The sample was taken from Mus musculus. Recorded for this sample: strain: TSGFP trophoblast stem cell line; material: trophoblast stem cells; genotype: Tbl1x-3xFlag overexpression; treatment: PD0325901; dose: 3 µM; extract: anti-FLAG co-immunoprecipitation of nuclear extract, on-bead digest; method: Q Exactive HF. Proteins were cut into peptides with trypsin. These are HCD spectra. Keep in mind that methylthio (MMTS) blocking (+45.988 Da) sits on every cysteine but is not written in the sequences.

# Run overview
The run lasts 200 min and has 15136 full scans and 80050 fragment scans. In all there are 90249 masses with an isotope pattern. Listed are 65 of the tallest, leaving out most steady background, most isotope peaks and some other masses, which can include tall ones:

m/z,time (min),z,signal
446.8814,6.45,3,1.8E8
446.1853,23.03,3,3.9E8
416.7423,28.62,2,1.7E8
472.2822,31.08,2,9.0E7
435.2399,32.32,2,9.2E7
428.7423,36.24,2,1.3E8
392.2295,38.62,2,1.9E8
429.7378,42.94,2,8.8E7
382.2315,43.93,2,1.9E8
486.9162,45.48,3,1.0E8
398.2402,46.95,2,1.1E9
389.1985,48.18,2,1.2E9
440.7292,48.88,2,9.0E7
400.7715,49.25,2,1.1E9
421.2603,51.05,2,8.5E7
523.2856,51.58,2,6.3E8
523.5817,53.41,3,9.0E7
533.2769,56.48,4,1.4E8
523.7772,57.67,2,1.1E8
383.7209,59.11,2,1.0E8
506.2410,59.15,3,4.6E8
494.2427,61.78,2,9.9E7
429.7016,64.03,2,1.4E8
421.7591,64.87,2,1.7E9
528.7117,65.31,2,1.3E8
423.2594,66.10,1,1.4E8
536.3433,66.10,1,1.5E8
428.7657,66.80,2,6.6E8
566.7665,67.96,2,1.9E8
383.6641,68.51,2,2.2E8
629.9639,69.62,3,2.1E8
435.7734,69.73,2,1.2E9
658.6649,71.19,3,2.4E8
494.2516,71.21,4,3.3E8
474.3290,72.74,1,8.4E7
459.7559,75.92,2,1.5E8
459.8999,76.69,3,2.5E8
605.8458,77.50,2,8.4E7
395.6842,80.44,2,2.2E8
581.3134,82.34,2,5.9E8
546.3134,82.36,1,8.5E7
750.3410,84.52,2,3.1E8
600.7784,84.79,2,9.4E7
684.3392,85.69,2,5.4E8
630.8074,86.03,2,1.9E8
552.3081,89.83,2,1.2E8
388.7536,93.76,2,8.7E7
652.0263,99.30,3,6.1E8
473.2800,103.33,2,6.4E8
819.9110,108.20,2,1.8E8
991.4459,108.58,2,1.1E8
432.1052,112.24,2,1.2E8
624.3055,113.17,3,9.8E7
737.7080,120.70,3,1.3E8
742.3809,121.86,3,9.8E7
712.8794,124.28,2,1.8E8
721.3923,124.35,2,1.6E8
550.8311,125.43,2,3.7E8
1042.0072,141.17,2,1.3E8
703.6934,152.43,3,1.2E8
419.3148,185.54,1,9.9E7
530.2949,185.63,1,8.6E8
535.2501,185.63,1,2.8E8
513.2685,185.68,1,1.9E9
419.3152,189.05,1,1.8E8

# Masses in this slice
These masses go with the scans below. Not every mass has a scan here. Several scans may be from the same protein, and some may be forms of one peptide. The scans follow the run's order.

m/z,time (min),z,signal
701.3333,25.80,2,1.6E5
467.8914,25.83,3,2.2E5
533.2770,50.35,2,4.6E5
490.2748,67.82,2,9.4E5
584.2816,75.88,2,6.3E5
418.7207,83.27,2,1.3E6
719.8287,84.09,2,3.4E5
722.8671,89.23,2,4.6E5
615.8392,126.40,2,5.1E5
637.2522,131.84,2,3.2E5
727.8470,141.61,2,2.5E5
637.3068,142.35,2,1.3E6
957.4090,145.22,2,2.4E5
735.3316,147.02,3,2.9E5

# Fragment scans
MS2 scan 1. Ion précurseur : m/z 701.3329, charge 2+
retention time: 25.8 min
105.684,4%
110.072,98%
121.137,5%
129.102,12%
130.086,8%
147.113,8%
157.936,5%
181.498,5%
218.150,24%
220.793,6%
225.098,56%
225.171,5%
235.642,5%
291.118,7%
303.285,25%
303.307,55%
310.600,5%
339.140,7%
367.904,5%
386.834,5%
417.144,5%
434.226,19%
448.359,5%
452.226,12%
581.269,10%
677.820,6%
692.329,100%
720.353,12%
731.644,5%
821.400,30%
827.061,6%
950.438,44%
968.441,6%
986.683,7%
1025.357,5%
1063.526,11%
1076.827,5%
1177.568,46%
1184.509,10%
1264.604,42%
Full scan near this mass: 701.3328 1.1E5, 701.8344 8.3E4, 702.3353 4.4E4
Plausible peptides:
1) HSNLETSAQSEAK: 0.99
Labelled peaks: 110.072 -> imm(H); 129.102 -> y1-H2O; 130.086 -> y1-NH3; 147.113 -> y1; 218.150 -> y2; 225.098 -> b2; 339.140 -> b3; 434.226 -> y4; 452.226 -> b4; 581.269 -> b5; 692.329 -> precursor-H2O²⁺; 720.353 -> y7; 821.400 -> y8; 950.438 -> y9; 968.441 -> b9; 1063.526 -> y10; 1177.568 -> y11; 1184.509 -> b11; 1264.604 -> y12

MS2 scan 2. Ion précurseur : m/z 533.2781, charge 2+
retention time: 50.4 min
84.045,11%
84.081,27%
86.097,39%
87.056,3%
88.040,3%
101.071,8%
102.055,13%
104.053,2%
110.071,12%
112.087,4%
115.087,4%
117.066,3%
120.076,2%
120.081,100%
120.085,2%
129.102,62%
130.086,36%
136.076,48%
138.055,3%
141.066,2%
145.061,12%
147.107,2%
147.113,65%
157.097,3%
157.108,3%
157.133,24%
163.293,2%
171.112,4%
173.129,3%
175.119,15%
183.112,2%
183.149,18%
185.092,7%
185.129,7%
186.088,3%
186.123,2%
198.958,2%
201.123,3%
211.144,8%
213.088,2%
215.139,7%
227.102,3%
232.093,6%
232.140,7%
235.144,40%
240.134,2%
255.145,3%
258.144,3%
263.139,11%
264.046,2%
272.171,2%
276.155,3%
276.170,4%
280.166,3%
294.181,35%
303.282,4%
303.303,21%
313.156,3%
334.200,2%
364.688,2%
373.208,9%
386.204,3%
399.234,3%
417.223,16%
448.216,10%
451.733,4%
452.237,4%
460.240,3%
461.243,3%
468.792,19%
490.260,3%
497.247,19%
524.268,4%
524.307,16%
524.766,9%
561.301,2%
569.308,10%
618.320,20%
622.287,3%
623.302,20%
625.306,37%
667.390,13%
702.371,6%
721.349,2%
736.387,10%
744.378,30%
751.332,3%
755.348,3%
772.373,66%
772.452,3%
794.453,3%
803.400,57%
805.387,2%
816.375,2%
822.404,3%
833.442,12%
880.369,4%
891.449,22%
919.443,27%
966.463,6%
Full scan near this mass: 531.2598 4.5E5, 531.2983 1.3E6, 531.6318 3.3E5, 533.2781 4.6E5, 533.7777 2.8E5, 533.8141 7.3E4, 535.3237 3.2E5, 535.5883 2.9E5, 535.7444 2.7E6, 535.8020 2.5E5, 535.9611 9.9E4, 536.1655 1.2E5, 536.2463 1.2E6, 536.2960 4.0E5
Plausible peptides:
1) RPQDGAFFK: 0.45
Labelled peaks: 84.045 -> imm(Q-NH3); 84.081 -> imm(K-NH3); 88.040 -> imm(D); 101.071 -> imm(Q); 112.087 -> imm(R-NH3); 120.081 -> imm(F); 129.102 -> y1-H2O; 130.086 -> y1-NH3; 147.113 -> y1; 276.170 -> y2-H2O; 294.181 -> y2; 313.156 -> b6²⁺; 497.247 -> b4; 524.268 -> precursor-H2O²⁺; 524.766 -> precursor-NH3²⁺; 569.308 -> y5; 625.306 -> b6; 744.378 -> a7; 755.348 -> b7-NH3; 772.373 -> b7; 891.449 -> a8; 919.443 -> b8
Looks chimeric with: VYGQGLSEGR (2+), giving 175.119 -> y1; 232.140 -> y2; 263.139 -> b2; 448.216 -> b4; 561.301 -> y5; 618.320 -> b6; 803.400 -> y8; 966.463 -> y9

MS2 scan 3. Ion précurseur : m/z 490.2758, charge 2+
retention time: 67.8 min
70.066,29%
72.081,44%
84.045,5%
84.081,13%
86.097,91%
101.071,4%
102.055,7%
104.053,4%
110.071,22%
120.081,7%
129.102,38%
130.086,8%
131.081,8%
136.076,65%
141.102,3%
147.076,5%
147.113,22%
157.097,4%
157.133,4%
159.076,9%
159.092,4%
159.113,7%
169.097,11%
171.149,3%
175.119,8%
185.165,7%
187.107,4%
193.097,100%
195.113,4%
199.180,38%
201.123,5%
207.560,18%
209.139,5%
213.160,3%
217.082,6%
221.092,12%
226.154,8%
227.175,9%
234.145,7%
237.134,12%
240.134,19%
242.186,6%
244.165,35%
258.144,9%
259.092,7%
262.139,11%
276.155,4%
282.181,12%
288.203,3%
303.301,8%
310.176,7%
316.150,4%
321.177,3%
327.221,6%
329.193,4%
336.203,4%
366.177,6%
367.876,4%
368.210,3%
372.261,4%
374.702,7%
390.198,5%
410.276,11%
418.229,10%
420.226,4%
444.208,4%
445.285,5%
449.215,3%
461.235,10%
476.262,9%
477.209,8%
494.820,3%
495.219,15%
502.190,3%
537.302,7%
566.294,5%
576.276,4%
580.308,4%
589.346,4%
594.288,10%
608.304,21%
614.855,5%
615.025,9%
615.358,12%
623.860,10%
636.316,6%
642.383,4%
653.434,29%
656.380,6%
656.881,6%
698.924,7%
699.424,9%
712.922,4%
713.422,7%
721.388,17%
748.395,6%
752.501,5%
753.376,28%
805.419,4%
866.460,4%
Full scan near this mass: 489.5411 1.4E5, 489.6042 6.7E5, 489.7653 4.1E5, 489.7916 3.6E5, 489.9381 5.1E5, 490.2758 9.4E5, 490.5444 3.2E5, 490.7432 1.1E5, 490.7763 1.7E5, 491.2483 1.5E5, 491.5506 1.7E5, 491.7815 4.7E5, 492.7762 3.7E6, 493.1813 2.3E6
Plausible peptides:
1) LLSEVQYK: 0.95
Labelled peaks: 72.081 -> imm(V); 84.045 -> imm(E-H2O); 84.081 -> imm(K-NH3); 86.097 -> imm(L/I); 101.071 -> imm(Q); 102.055 -> imm(E); 129.102 -> y1-H2O; 130.086 -> y1-NH3; 136.076 -> imm(Y); 147.113 -> y1; 199.180 -> a2; 227.175 -> b2; 310.176 -> y2; 316.150 -> internal SEV; 420.226 -> y3-H2O; 444.208 -> internal SEVQ; 537.302 -> y4; 753.376 -> y6; 866.460 -> y7
Looks chimeric with: ASVLFANEK (2+), giving 159.076 -> b2; 258.144 -> b3; 276.155 -> y2; 390.198 -> y3; 461.235 -> y4; 608.304 -> y5; 721.388 -> y6

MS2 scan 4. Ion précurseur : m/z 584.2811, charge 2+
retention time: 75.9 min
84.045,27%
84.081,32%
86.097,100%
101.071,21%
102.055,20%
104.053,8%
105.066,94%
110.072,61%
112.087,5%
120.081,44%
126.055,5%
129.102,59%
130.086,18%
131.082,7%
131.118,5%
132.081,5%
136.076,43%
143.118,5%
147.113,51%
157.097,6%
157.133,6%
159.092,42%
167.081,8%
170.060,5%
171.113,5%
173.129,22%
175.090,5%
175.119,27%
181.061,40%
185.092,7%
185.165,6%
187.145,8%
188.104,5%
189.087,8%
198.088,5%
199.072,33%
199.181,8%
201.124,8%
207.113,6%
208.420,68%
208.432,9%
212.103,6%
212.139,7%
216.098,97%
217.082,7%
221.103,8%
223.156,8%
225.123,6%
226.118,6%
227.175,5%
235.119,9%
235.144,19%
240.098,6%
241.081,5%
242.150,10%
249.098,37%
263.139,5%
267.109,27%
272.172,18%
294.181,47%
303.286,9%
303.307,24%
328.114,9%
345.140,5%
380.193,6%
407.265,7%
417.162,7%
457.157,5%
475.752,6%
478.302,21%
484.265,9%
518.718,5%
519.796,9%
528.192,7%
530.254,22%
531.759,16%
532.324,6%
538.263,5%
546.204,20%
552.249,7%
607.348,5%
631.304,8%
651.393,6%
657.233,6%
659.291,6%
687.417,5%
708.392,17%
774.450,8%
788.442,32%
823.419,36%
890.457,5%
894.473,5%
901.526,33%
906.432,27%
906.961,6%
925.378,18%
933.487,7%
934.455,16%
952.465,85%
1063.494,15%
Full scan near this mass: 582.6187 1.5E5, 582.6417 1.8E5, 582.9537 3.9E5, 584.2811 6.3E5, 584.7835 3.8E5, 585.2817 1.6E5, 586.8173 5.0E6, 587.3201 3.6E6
Plausible peptides:
1) SQEDTEAIFK: 0.99
Labelled peaks: 84.045 -> imm(E-H2O); 84.081 -> imm(K-NH3); 86.097 -> imm(L/I); 101.071 -> imm(Q); 102.055 -> imm(E); 120.081 -> imm(F); 129.102 -> y1-H2O; 130.086 -> y1-NH3; 147.113 -> y1; 188.104 -> a2; 198.088 -> b2-H2O; 199.072 -> b2-NH3; 216.098 -> b2; 294.181 -> y2; 328.114 -> b3-NH3; 345.140 -> b3; 407.265 -> y3; 417.162 -> internal DTEA; 478.302 -> y4; 531.759 -> y9-H2O²⁺; 607.348 -> y5; 708.392 -> y6; 823.419 -> y7; 934.455 -> y8-H2O; 952.465 -> y8; 1063.494 -> y9-NH3

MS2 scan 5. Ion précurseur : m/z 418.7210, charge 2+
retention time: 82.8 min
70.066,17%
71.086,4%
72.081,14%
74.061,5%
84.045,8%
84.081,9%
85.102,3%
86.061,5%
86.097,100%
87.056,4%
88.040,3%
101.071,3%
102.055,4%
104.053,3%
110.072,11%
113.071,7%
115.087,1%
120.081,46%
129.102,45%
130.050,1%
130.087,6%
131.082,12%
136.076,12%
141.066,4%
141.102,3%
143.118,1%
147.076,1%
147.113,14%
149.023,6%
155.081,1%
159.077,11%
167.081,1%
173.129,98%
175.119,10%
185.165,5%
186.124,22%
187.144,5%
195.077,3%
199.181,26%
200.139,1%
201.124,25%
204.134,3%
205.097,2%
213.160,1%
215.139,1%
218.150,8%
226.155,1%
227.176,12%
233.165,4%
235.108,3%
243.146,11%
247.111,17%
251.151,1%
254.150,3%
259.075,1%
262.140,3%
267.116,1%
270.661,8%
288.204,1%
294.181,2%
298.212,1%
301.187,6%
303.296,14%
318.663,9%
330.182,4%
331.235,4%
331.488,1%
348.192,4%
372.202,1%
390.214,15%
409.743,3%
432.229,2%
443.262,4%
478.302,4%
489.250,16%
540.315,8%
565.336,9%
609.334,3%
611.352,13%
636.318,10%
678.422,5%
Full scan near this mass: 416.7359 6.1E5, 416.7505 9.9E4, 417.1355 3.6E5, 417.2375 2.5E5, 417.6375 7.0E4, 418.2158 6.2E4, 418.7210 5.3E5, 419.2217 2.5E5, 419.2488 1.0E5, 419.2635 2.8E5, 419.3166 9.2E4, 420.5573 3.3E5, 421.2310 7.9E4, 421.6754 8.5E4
Plausible peptides:
1) TVFGAWR: 0.70
Labelled peaks: 72.081 -> imm(V); 74.061 -> a1; 120.081 -> imm(F); 173.129 -> a2; 175.119 -> y1; 201.124 -> b2; 318.663 -> y5²⁺; 330.182 -> b3-H2O; 348.192 -> b3; 432.229 -> y3; 489.250 -> y4; 636.318 -> y5

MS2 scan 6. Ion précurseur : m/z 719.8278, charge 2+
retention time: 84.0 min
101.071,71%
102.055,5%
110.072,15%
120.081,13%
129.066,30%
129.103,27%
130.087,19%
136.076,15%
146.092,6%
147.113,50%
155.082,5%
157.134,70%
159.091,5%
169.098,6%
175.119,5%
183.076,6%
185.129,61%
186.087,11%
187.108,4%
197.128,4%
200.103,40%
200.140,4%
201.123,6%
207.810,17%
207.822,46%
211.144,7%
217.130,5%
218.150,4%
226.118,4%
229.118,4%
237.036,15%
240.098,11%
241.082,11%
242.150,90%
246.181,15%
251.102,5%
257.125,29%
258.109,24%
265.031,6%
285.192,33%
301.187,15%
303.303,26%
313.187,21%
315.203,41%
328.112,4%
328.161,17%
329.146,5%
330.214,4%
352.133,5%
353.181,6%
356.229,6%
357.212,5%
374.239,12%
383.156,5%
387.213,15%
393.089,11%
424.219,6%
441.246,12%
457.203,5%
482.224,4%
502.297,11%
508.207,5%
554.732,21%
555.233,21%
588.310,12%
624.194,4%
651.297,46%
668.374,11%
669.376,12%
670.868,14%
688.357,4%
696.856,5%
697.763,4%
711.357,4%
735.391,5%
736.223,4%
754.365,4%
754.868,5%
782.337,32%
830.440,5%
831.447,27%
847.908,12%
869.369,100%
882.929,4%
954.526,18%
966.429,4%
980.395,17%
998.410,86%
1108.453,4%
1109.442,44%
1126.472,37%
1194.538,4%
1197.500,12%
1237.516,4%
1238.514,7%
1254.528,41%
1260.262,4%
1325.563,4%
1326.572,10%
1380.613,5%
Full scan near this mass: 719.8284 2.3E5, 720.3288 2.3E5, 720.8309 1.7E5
Plausible peptides:
1) LAGAQESMCQQVK: 0.99
Labelled peaks: 101.071 -> imm(Q); 102.055 -> imm(E); 129.066 -> internal AG; 129.103 -> y1-H2O; 130.087 -> y1-NH3; 147.113 -> y1; 157.134 -> a2; 185.129 -> b2; 200.103 -> internal AQ; 240.098 -> internal QE-H2O; 242.150 -> b3; 246.181 -> y2; 257.125 -> internal QQ; 258.109 -> internal QE; 285.192 -> a4; 313.187 -> b4; 328.161 -> internal AGAQ; 329.146 -> internal AQE; 356.229 -> y3-H2O; 357.212 -> y3-NH3; 374.239 -> y3; 383.156 -> y6-NH3²⁺; 424.219 -> b5-NH3; 441.246 -> b5; 502.297 -> y4; 554.732 -> y9-H2O²⁺; 555.233 -> y9-H2O²⁺ 13C; 651.297 -> y5; 782.337 -> y6; 869.369 -> y7; 980.395 -> y8-H2O; 998.410 -> y8; 1108.453 -> y9-H2O; 1109.442 -> y9-NH3; 1126.472 -> y9; 1197.500 -> y10; 1254.528 -> y11; 1325.563 -> y12

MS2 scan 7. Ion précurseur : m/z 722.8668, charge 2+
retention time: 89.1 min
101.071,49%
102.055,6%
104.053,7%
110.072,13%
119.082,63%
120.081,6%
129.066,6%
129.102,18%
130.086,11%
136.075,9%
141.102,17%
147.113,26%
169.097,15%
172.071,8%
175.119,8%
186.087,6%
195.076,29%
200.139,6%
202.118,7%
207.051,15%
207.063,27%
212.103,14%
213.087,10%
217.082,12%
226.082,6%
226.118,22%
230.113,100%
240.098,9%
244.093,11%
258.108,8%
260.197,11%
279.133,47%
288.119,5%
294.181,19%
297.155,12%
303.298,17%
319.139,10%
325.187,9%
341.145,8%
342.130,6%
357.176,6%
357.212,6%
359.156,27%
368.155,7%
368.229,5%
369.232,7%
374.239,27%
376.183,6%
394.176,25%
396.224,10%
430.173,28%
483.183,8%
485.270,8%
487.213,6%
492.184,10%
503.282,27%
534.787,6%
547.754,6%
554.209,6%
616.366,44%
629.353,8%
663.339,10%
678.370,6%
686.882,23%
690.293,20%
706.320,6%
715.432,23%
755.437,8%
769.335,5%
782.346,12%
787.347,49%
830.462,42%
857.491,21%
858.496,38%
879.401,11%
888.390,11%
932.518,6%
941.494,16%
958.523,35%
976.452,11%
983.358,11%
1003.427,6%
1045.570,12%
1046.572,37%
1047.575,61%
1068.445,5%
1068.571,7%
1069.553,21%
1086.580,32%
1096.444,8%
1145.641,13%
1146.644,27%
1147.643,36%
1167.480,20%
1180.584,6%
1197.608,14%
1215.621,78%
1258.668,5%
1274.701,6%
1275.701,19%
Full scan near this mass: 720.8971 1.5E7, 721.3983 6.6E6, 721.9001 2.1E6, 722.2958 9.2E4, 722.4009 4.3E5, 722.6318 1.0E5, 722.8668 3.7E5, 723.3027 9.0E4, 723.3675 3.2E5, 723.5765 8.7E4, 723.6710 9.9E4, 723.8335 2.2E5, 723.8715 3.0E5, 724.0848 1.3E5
Plausible peptides:
1) TQEQQDVLENLK: 0.99
Labelled peaks: 101.071 -> imm(Q); 102.055 -> imm(E); 129.102 -> y1-H2O; 130.086 -> y1-NH3; 147.113 -> y1; 202.118 -> a2; 212.103 -> b2-H2O; 213.087 -> b2-NH3; 230.113 -> b2; 260.197 -> y2; 341.145 -> b3-H2O; 342.130 -> b3-NH3; 357.176 -> internal LEN; 357.212 -> y3-NH3; 359.156 -> b3; 374.239 -> y3; 485.270 -> y4-H2O; 487.213 -> b4; 503.282 -> y4; 534.787 -> y9-H2O²⁺; 616.366 -> y5; 663.339 -> y11-H2O²⁺; 715.432 -> y6; 830.462 -> y7; 941.494 -> y8-NH3; 958.523 -> y8; 1068.571 -> y9-H2O; 1069.553 -> y9-NH3; 1086.580 -> y9; 1197.608 -> y10-H2O; 1215.621 -> y10

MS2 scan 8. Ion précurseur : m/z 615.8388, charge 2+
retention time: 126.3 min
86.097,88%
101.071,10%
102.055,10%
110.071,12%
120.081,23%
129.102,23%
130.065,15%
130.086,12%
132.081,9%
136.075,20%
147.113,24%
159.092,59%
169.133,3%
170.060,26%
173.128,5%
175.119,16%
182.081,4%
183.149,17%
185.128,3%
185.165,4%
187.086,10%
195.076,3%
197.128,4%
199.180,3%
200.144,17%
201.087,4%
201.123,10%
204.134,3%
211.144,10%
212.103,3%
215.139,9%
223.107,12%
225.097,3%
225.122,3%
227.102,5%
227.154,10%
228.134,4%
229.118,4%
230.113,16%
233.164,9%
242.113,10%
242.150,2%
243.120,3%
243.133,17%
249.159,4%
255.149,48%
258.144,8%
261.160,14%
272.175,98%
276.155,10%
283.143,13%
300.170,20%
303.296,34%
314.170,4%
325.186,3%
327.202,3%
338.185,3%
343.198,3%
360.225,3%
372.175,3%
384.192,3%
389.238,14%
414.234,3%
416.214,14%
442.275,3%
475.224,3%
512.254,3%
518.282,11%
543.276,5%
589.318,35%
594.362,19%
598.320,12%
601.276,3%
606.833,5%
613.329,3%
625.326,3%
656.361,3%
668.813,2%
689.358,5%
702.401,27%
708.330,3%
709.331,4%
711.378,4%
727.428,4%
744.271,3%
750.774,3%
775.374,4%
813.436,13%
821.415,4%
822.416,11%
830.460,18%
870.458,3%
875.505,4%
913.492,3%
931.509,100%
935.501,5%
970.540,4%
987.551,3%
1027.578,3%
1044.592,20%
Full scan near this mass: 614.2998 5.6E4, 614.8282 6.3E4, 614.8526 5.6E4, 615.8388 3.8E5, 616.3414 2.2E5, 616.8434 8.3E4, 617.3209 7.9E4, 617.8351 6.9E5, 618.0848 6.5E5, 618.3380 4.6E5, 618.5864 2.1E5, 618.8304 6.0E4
Plausible peptides:
1) WLTQIAELEK: 0.99
Labelled peaks: 86.097 -> imm(L/I); 101.071 -> imm(Q); 102.055 -> imm(E); 129.102 -> y1-H2O; 130.086 -> y1-NH3; 147.113 -> y1; 159.092 -> imm(W); 185.128 -> internal IA; 197.128 -> internal LT-H2O; 201.087 -> internal AE; 212.103 -> internal TQ-H2O; 215.139 -> internal LT; 225.122 -> internal EL-H2O; 230.113 -> internal TQ; 242.150 -> internal QI; 243.133 -> internal EL; 258.144 -> y2-H2O; 272.175 -> a2; 276.155 -> y2; 300.170 -> b2; 314.170 -> internal IAE; 325.186 -> internal LTQ-H2O; 343.198 -> internal LTQ; 372.175 -> internal ELE; 389.238 -> y3; 414.234 -> internal TQIA; 512.254 -> b4-NH3; 518.282 -> y4; 589.318 -> y5; 606.833 -> precursor-H2O²⁺; 702.401 -> y6; 813.436 -> y7-NH3; 830.460 -> y7; 913.492 -> y8-H2O; 931.509 -> y8; 1044.592 -> y9

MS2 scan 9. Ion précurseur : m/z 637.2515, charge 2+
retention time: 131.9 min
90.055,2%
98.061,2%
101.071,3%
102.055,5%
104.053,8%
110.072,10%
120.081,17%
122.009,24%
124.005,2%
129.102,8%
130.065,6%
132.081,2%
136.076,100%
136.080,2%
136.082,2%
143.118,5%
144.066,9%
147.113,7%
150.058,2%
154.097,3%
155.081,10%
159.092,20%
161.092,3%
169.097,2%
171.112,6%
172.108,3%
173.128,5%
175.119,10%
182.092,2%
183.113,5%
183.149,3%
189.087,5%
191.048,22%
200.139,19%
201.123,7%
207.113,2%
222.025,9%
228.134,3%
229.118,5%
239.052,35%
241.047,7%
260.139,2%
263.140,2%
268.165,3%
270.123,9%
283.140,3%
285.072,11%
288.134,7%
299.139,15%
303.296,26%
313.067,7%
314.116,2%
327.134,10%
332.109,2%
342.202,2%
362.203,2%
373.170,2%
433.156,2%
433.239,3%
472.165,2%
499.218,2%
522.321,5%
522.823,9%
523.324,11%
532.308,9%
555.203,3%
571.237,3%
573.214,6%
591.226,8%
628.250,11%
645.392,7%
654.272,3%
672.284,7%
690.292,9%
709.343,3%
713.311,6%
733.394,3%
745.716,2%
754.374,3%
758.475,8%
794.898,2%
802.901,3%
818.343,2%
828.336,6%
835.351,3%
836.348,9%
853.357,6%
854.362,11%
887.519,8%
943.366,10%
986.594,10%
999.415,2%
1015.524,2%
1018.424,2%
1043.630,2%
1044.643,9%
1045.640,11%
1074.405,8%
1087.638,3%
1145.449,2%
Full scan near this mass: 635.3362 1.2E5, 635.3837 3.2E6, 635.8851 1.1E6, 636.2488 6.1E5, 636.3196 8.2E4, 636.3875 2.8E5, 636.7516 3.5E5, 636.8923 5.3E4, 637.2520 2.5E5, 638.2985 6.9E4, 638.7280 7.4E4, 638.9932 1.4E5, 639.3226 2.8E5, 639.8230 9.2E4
Plausible peptides:
1) QAMDDCEFLR: 0.90
Labelled peaks: 101.071 -> a1; 102.055 -> imm(E); 104.053 -> imm(M); 120.081 -> imm(F); 172.108 -> a2; 175.119 -> y1; 182.092 -> b2-H2O; 314.116 -> b3-NH3; 628.250 -> precursor-H2O²⁺; 713.311 -> y5; 828.336 -> y6; 943.366 -> y7; 1074.405 -> y8; 1145.449 -> y9

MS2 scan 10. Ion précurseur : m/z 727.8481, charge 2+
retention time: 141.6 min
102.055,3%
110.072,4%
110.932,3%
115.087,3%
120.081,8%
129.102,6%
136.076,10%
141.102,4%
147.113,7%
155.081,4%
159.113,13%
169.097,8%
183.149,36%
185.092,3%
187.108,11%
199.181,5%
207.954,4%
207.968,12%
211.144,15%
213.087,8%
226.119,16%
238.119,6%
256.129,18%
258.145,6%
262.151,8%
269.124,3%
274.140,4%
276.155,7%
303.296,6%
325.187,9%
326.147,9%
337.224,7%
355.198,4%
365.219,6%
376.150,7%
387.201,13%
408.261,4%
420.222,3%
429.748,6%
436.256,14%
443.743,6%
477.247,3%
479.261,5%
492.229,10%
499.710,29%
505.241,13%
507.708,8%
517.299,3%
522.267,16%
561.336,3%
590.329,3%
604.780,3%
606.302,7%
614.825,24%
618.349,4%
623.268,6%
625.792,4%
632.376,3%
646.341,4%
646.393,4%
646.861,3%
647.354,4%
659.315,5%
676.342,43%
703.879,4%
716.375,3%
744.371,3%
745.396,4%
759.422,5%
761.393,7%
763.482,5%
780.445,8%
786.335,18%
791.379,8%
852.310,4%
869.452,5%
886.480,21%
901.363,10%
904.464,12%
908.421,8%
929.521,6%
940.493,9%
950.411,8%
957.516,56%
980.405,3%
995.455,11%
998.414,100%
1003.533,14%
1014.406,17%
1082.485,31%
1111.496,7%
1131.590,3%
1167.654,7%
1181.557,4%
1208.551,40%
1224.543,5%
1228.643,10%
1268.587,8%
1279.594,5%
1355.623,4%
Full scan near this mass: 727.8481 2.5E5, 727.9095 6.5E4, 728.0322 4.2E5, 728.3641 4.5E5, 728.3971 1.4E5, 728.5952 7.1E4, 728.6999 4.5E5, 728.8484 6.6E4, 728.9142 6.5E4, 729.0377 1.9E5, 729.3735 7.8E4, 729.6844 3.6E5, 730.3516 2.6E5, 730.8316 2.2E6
Plausible peptides:
1) VSSVSSCLEQLEK: 0.99
Labelled peaks: 102.055 -> imm(E); 129.102 -> y1-H2O; 147.113 -> y1; 159.113 -> a2; 169.097 -> b2-H2O; 187.108 -> b2; 256.129 -> b3-H2O; 258.145 -> y2-H2O; 274.140 -> b3; 276.155 -> y2; 355.198 -> b4-H2O; 517.299 -> y4; 625.792 -> y11-H2O²⁺; 646.341 -> y5; 759.422 -> y6; 908.421 -> y7; 995.455 -> y8; 1082.485 -> y9; 1181.557 -> y10; 1268.587 -> y11; 1355.623 -> y12
Looks chimeric with: LLPQVLNAWSTGR (2+), giving 420.222 -> y4; 606.302 -> y5; 791.379 -> y7; 904.464 -> y8; 1003.533 -> y9; 1131.590 -> y10; 1228.643 -> y11

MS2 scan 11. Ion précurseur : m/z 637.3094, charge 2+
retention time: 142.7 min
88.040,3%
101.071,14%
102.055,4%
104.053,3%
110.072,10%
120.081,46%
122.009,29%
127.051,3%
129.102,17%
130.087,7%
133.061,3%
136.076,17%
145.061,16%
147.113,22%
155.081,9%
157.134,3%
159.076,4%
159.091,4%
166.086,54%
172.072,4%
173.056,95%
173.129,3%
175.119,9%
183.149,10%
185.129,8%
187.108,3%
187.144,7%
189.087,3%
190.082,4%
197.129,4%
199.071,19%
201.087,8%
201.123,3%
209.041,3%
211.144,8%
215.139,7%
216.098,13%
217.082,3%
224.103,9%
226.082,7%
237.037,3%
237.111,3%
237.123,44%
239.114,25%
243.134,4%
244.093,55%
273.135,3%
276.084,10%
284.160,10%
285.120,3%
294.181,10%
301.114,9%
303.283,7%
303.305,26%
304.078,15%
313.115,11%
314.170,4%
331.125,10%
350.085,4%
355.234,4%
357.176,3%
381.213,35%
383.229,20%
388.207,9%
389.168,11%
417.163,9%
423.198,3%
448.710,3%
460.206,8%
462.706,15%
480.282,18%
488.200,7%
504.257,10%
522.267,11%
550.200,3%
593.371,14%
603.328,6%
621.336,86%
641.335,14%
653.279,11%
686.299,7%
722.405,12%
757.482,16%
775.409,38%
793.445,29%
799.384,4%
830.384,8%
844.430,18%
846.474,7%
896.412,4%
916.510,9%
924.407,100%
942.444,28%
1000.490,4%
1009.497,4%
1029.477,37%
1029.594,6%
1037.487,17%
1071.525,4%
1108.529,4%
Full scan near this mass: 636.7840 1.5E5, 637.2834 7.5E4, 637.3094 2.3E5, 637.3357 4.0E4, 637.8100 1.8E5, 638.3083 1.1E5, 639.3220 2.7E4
Plausible peptides:
1) THPSVVPGCIAF: 0.99
Labelled peaks: 110.072 -> imm(H); 120.081 -> imm(F); 166.086 -> y1; 237.123 -> y2; 239.114 -> b2; 284.160 -> internal PSV; 304.078 -> internal PGC; 383.229 -> internal PSVV; 388.207 -> b8²⁺; 417.163 -> internal PGCI; 423.198 -> b4; 462.706 -> b9²⁺; 480.282 -> internal PSVVP; 488.200 -> internal PGCIA; 504.257 -> b5-H2O; 522.267 -> b5; 603.328 -> b6-H2O; 621.336 -> b6; 653.279 -> y6; 775.409 -> b8; 896.412 -> a9; 924.407 -> b9; 1009.497 -> a10; 1037.487 -> b10; 1108.529 -> b11

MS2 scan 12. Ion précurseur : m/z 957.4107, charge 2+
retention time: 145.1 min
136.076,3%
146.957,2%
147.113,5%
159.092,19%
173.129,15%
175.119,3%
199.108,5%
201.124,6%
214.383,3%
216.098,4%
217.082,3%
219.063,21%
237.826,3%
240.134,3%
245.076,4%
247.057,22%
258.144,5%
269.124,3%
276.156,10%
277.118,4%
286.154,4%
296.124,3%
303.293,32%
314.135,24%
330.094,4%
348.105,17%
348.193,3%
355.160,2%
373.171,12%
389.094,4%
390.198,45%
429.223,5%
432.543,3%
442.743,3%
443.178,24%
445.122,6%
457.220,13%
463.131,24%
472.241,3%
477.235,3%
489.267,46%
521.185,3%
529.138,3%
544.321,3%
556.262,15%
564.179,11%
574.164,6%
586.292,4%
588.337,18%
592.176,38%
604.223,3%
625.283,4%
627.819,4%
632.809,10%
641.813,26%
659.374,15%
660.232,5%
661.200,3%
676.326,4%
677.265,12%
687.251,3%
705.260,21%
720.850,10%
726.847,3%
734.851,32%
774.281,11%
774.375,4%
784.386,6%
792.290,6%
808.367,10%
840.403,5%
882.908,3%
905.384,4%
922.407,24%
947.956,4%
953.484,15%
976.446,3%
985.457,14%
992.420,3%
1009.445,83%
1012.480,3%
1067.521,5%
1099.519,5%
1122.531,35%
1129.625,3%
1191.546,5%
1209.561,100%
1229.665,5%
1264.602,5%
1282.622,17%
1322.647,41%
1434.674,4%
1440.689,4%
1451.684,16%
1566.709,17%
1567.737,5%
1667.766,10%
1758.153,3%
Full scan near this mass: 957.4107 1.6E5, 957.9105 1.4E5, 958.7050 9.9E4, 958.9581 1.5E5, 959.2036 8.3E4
Plausible peptides:
1) CPTDELSLSNCAVVNEK: 0.99
Labelled peaks: 147.113 -> y1; 173.129 -> internal LS-CO; 199.108 -> internal PT; 201.124 -> internal LS; 217.082 -> internal TD; 219.063 -> a2; 245.076 -> internal DE; 247.057 -> b2; 258.144 -> y2-H2O; 276.156 -> y2; 296.124 -> internal PTD-H2O; 314.135 -> internal PTD; 330.094 -> b3-H2O; 348.105 -> b3; 373.171 -> y3-NH3; 390.198 -> y3; 443.178 -> internal PTDE; 445.122 -> b4-H2O; 463.131 -> b4; 472.241 -> y4-NH3; 489.267 -> y4; 556.262 -> internal PTDEL; 564.179 -> a5; 574.164 -> b5-H2O; 588.337 -> y5; 592.176 -> b5; 659.374 -> y6; 677.265 -> a6; 687.251 -> b6-H2O; 705.260 -> b6; 774.281 -> b7-H2O; 792.290 -> b7; 808.367 -> y7; 882.908 -> y16²⁺; 905.384 -> b8; 922.407 -> y8; 1009.445 -> y9; 1122.531 -> y10; 1191.546 -> y11-H2O; 1209.561 -> y11; 1322.647 -> y12; 1434.674 -> y13-NH3; 1451.684 -> y13; 1566.709 -> y14; 1667.766 -> y15

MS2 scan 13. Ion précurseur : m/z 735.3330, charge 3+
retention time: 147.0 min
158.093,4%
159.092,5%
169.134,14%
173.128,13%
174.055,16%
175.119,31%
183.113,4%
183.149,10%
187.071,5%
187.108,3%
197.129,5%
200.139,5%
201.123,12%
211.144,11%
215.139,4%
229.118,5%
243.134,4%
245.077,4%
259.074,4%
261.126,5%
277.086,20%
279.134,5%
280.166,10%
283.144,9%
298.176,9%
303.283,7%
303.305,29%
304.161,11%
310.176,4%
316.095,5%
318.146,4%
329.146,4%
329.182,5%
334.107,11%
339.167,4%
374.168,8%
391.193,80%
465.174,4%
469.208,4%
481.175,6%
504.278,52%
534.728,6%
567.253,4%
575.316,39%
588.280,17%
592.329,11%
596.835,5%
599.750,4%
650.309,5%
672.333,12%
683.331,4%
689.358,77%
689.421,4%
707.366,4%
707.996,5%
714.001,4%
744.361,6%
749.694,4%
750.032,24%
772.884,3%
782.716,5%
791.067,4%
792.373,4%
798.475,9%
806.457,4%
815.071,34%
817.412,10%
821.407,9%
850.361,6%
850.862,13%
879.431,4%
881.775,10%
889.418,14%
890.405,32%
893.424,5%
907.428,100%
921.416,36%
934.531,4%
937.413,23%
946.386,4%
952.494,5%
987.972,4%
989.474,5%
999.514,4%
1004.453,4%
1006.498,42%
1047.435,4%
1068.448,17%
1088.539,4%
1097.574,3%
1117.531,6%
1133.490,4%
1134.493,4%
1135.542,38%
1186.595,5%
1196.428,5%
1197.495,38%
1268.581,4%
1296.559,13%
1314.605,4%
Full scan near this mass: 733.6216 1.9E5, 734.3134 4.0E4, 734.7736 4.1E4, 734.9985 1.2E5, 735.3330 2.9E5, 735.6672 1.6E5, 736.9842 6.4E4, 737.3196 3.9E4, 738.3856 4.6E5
Plausible peptides: no reliable match

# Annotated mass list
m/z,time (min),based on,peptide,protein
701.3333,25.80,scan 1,HSNLETSAQSEAK,Hip1
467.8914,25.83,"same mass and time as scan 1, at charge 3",HSNLETSAQSEAK,Hip1
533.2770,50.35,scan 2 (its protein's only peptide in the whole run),RPQDGAFFK (only a guess),"Tcf7l1, if the peptide is right (rests on one peptide)"
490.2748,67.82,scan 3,LLSEVQYK,Utp6
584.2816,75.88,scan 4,SQEDTEAIFK,Utp6
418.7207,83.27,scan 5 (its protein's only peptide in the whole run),TVFGAWR (uncertain),"Fchsd1, if the peptide is right (rests on one peptide)"
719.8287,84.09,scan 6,LAGAQESMCQQVK,Hip1
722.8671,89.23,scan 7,TQEQQDVLENLK,Hip1
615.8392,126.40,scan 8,WLTQIAELEK,Hip1
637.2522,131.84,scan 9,QAMDDCEFLR,Hip1
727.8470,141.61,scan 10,VSSVSSCLEQLEK,Hip1
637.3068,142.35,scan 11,THPSVVPGCIAF,Nsf
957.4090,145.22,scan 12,CPTDELSLSNCAVVNEK,Nsf
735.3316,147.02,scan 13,unknown,-

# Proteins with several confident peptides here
- Scans 1, 6, 7, 8, 9 and 10: 6 peptides of Huntingtin-interacting protein 1 (Hip1, Q8VD75). These scans cover residues 425-434, 520-531, 545-567, 597-609 and 653-665 of its 1029 residues.
- Scans 3 and 4: 2 peptides of U3 small nucleolar RNA-associated protein 6 homolog (Utp6, Q8VCY6). These scans cover residues 367-374 and 454-463 of its 597 residues.
- Scans 11 and 12: 2 peptides of Vesicle-fusing ATPase (Nsf, P46460). These scans cover residues 11-27 and 51-62 of its 744 residues.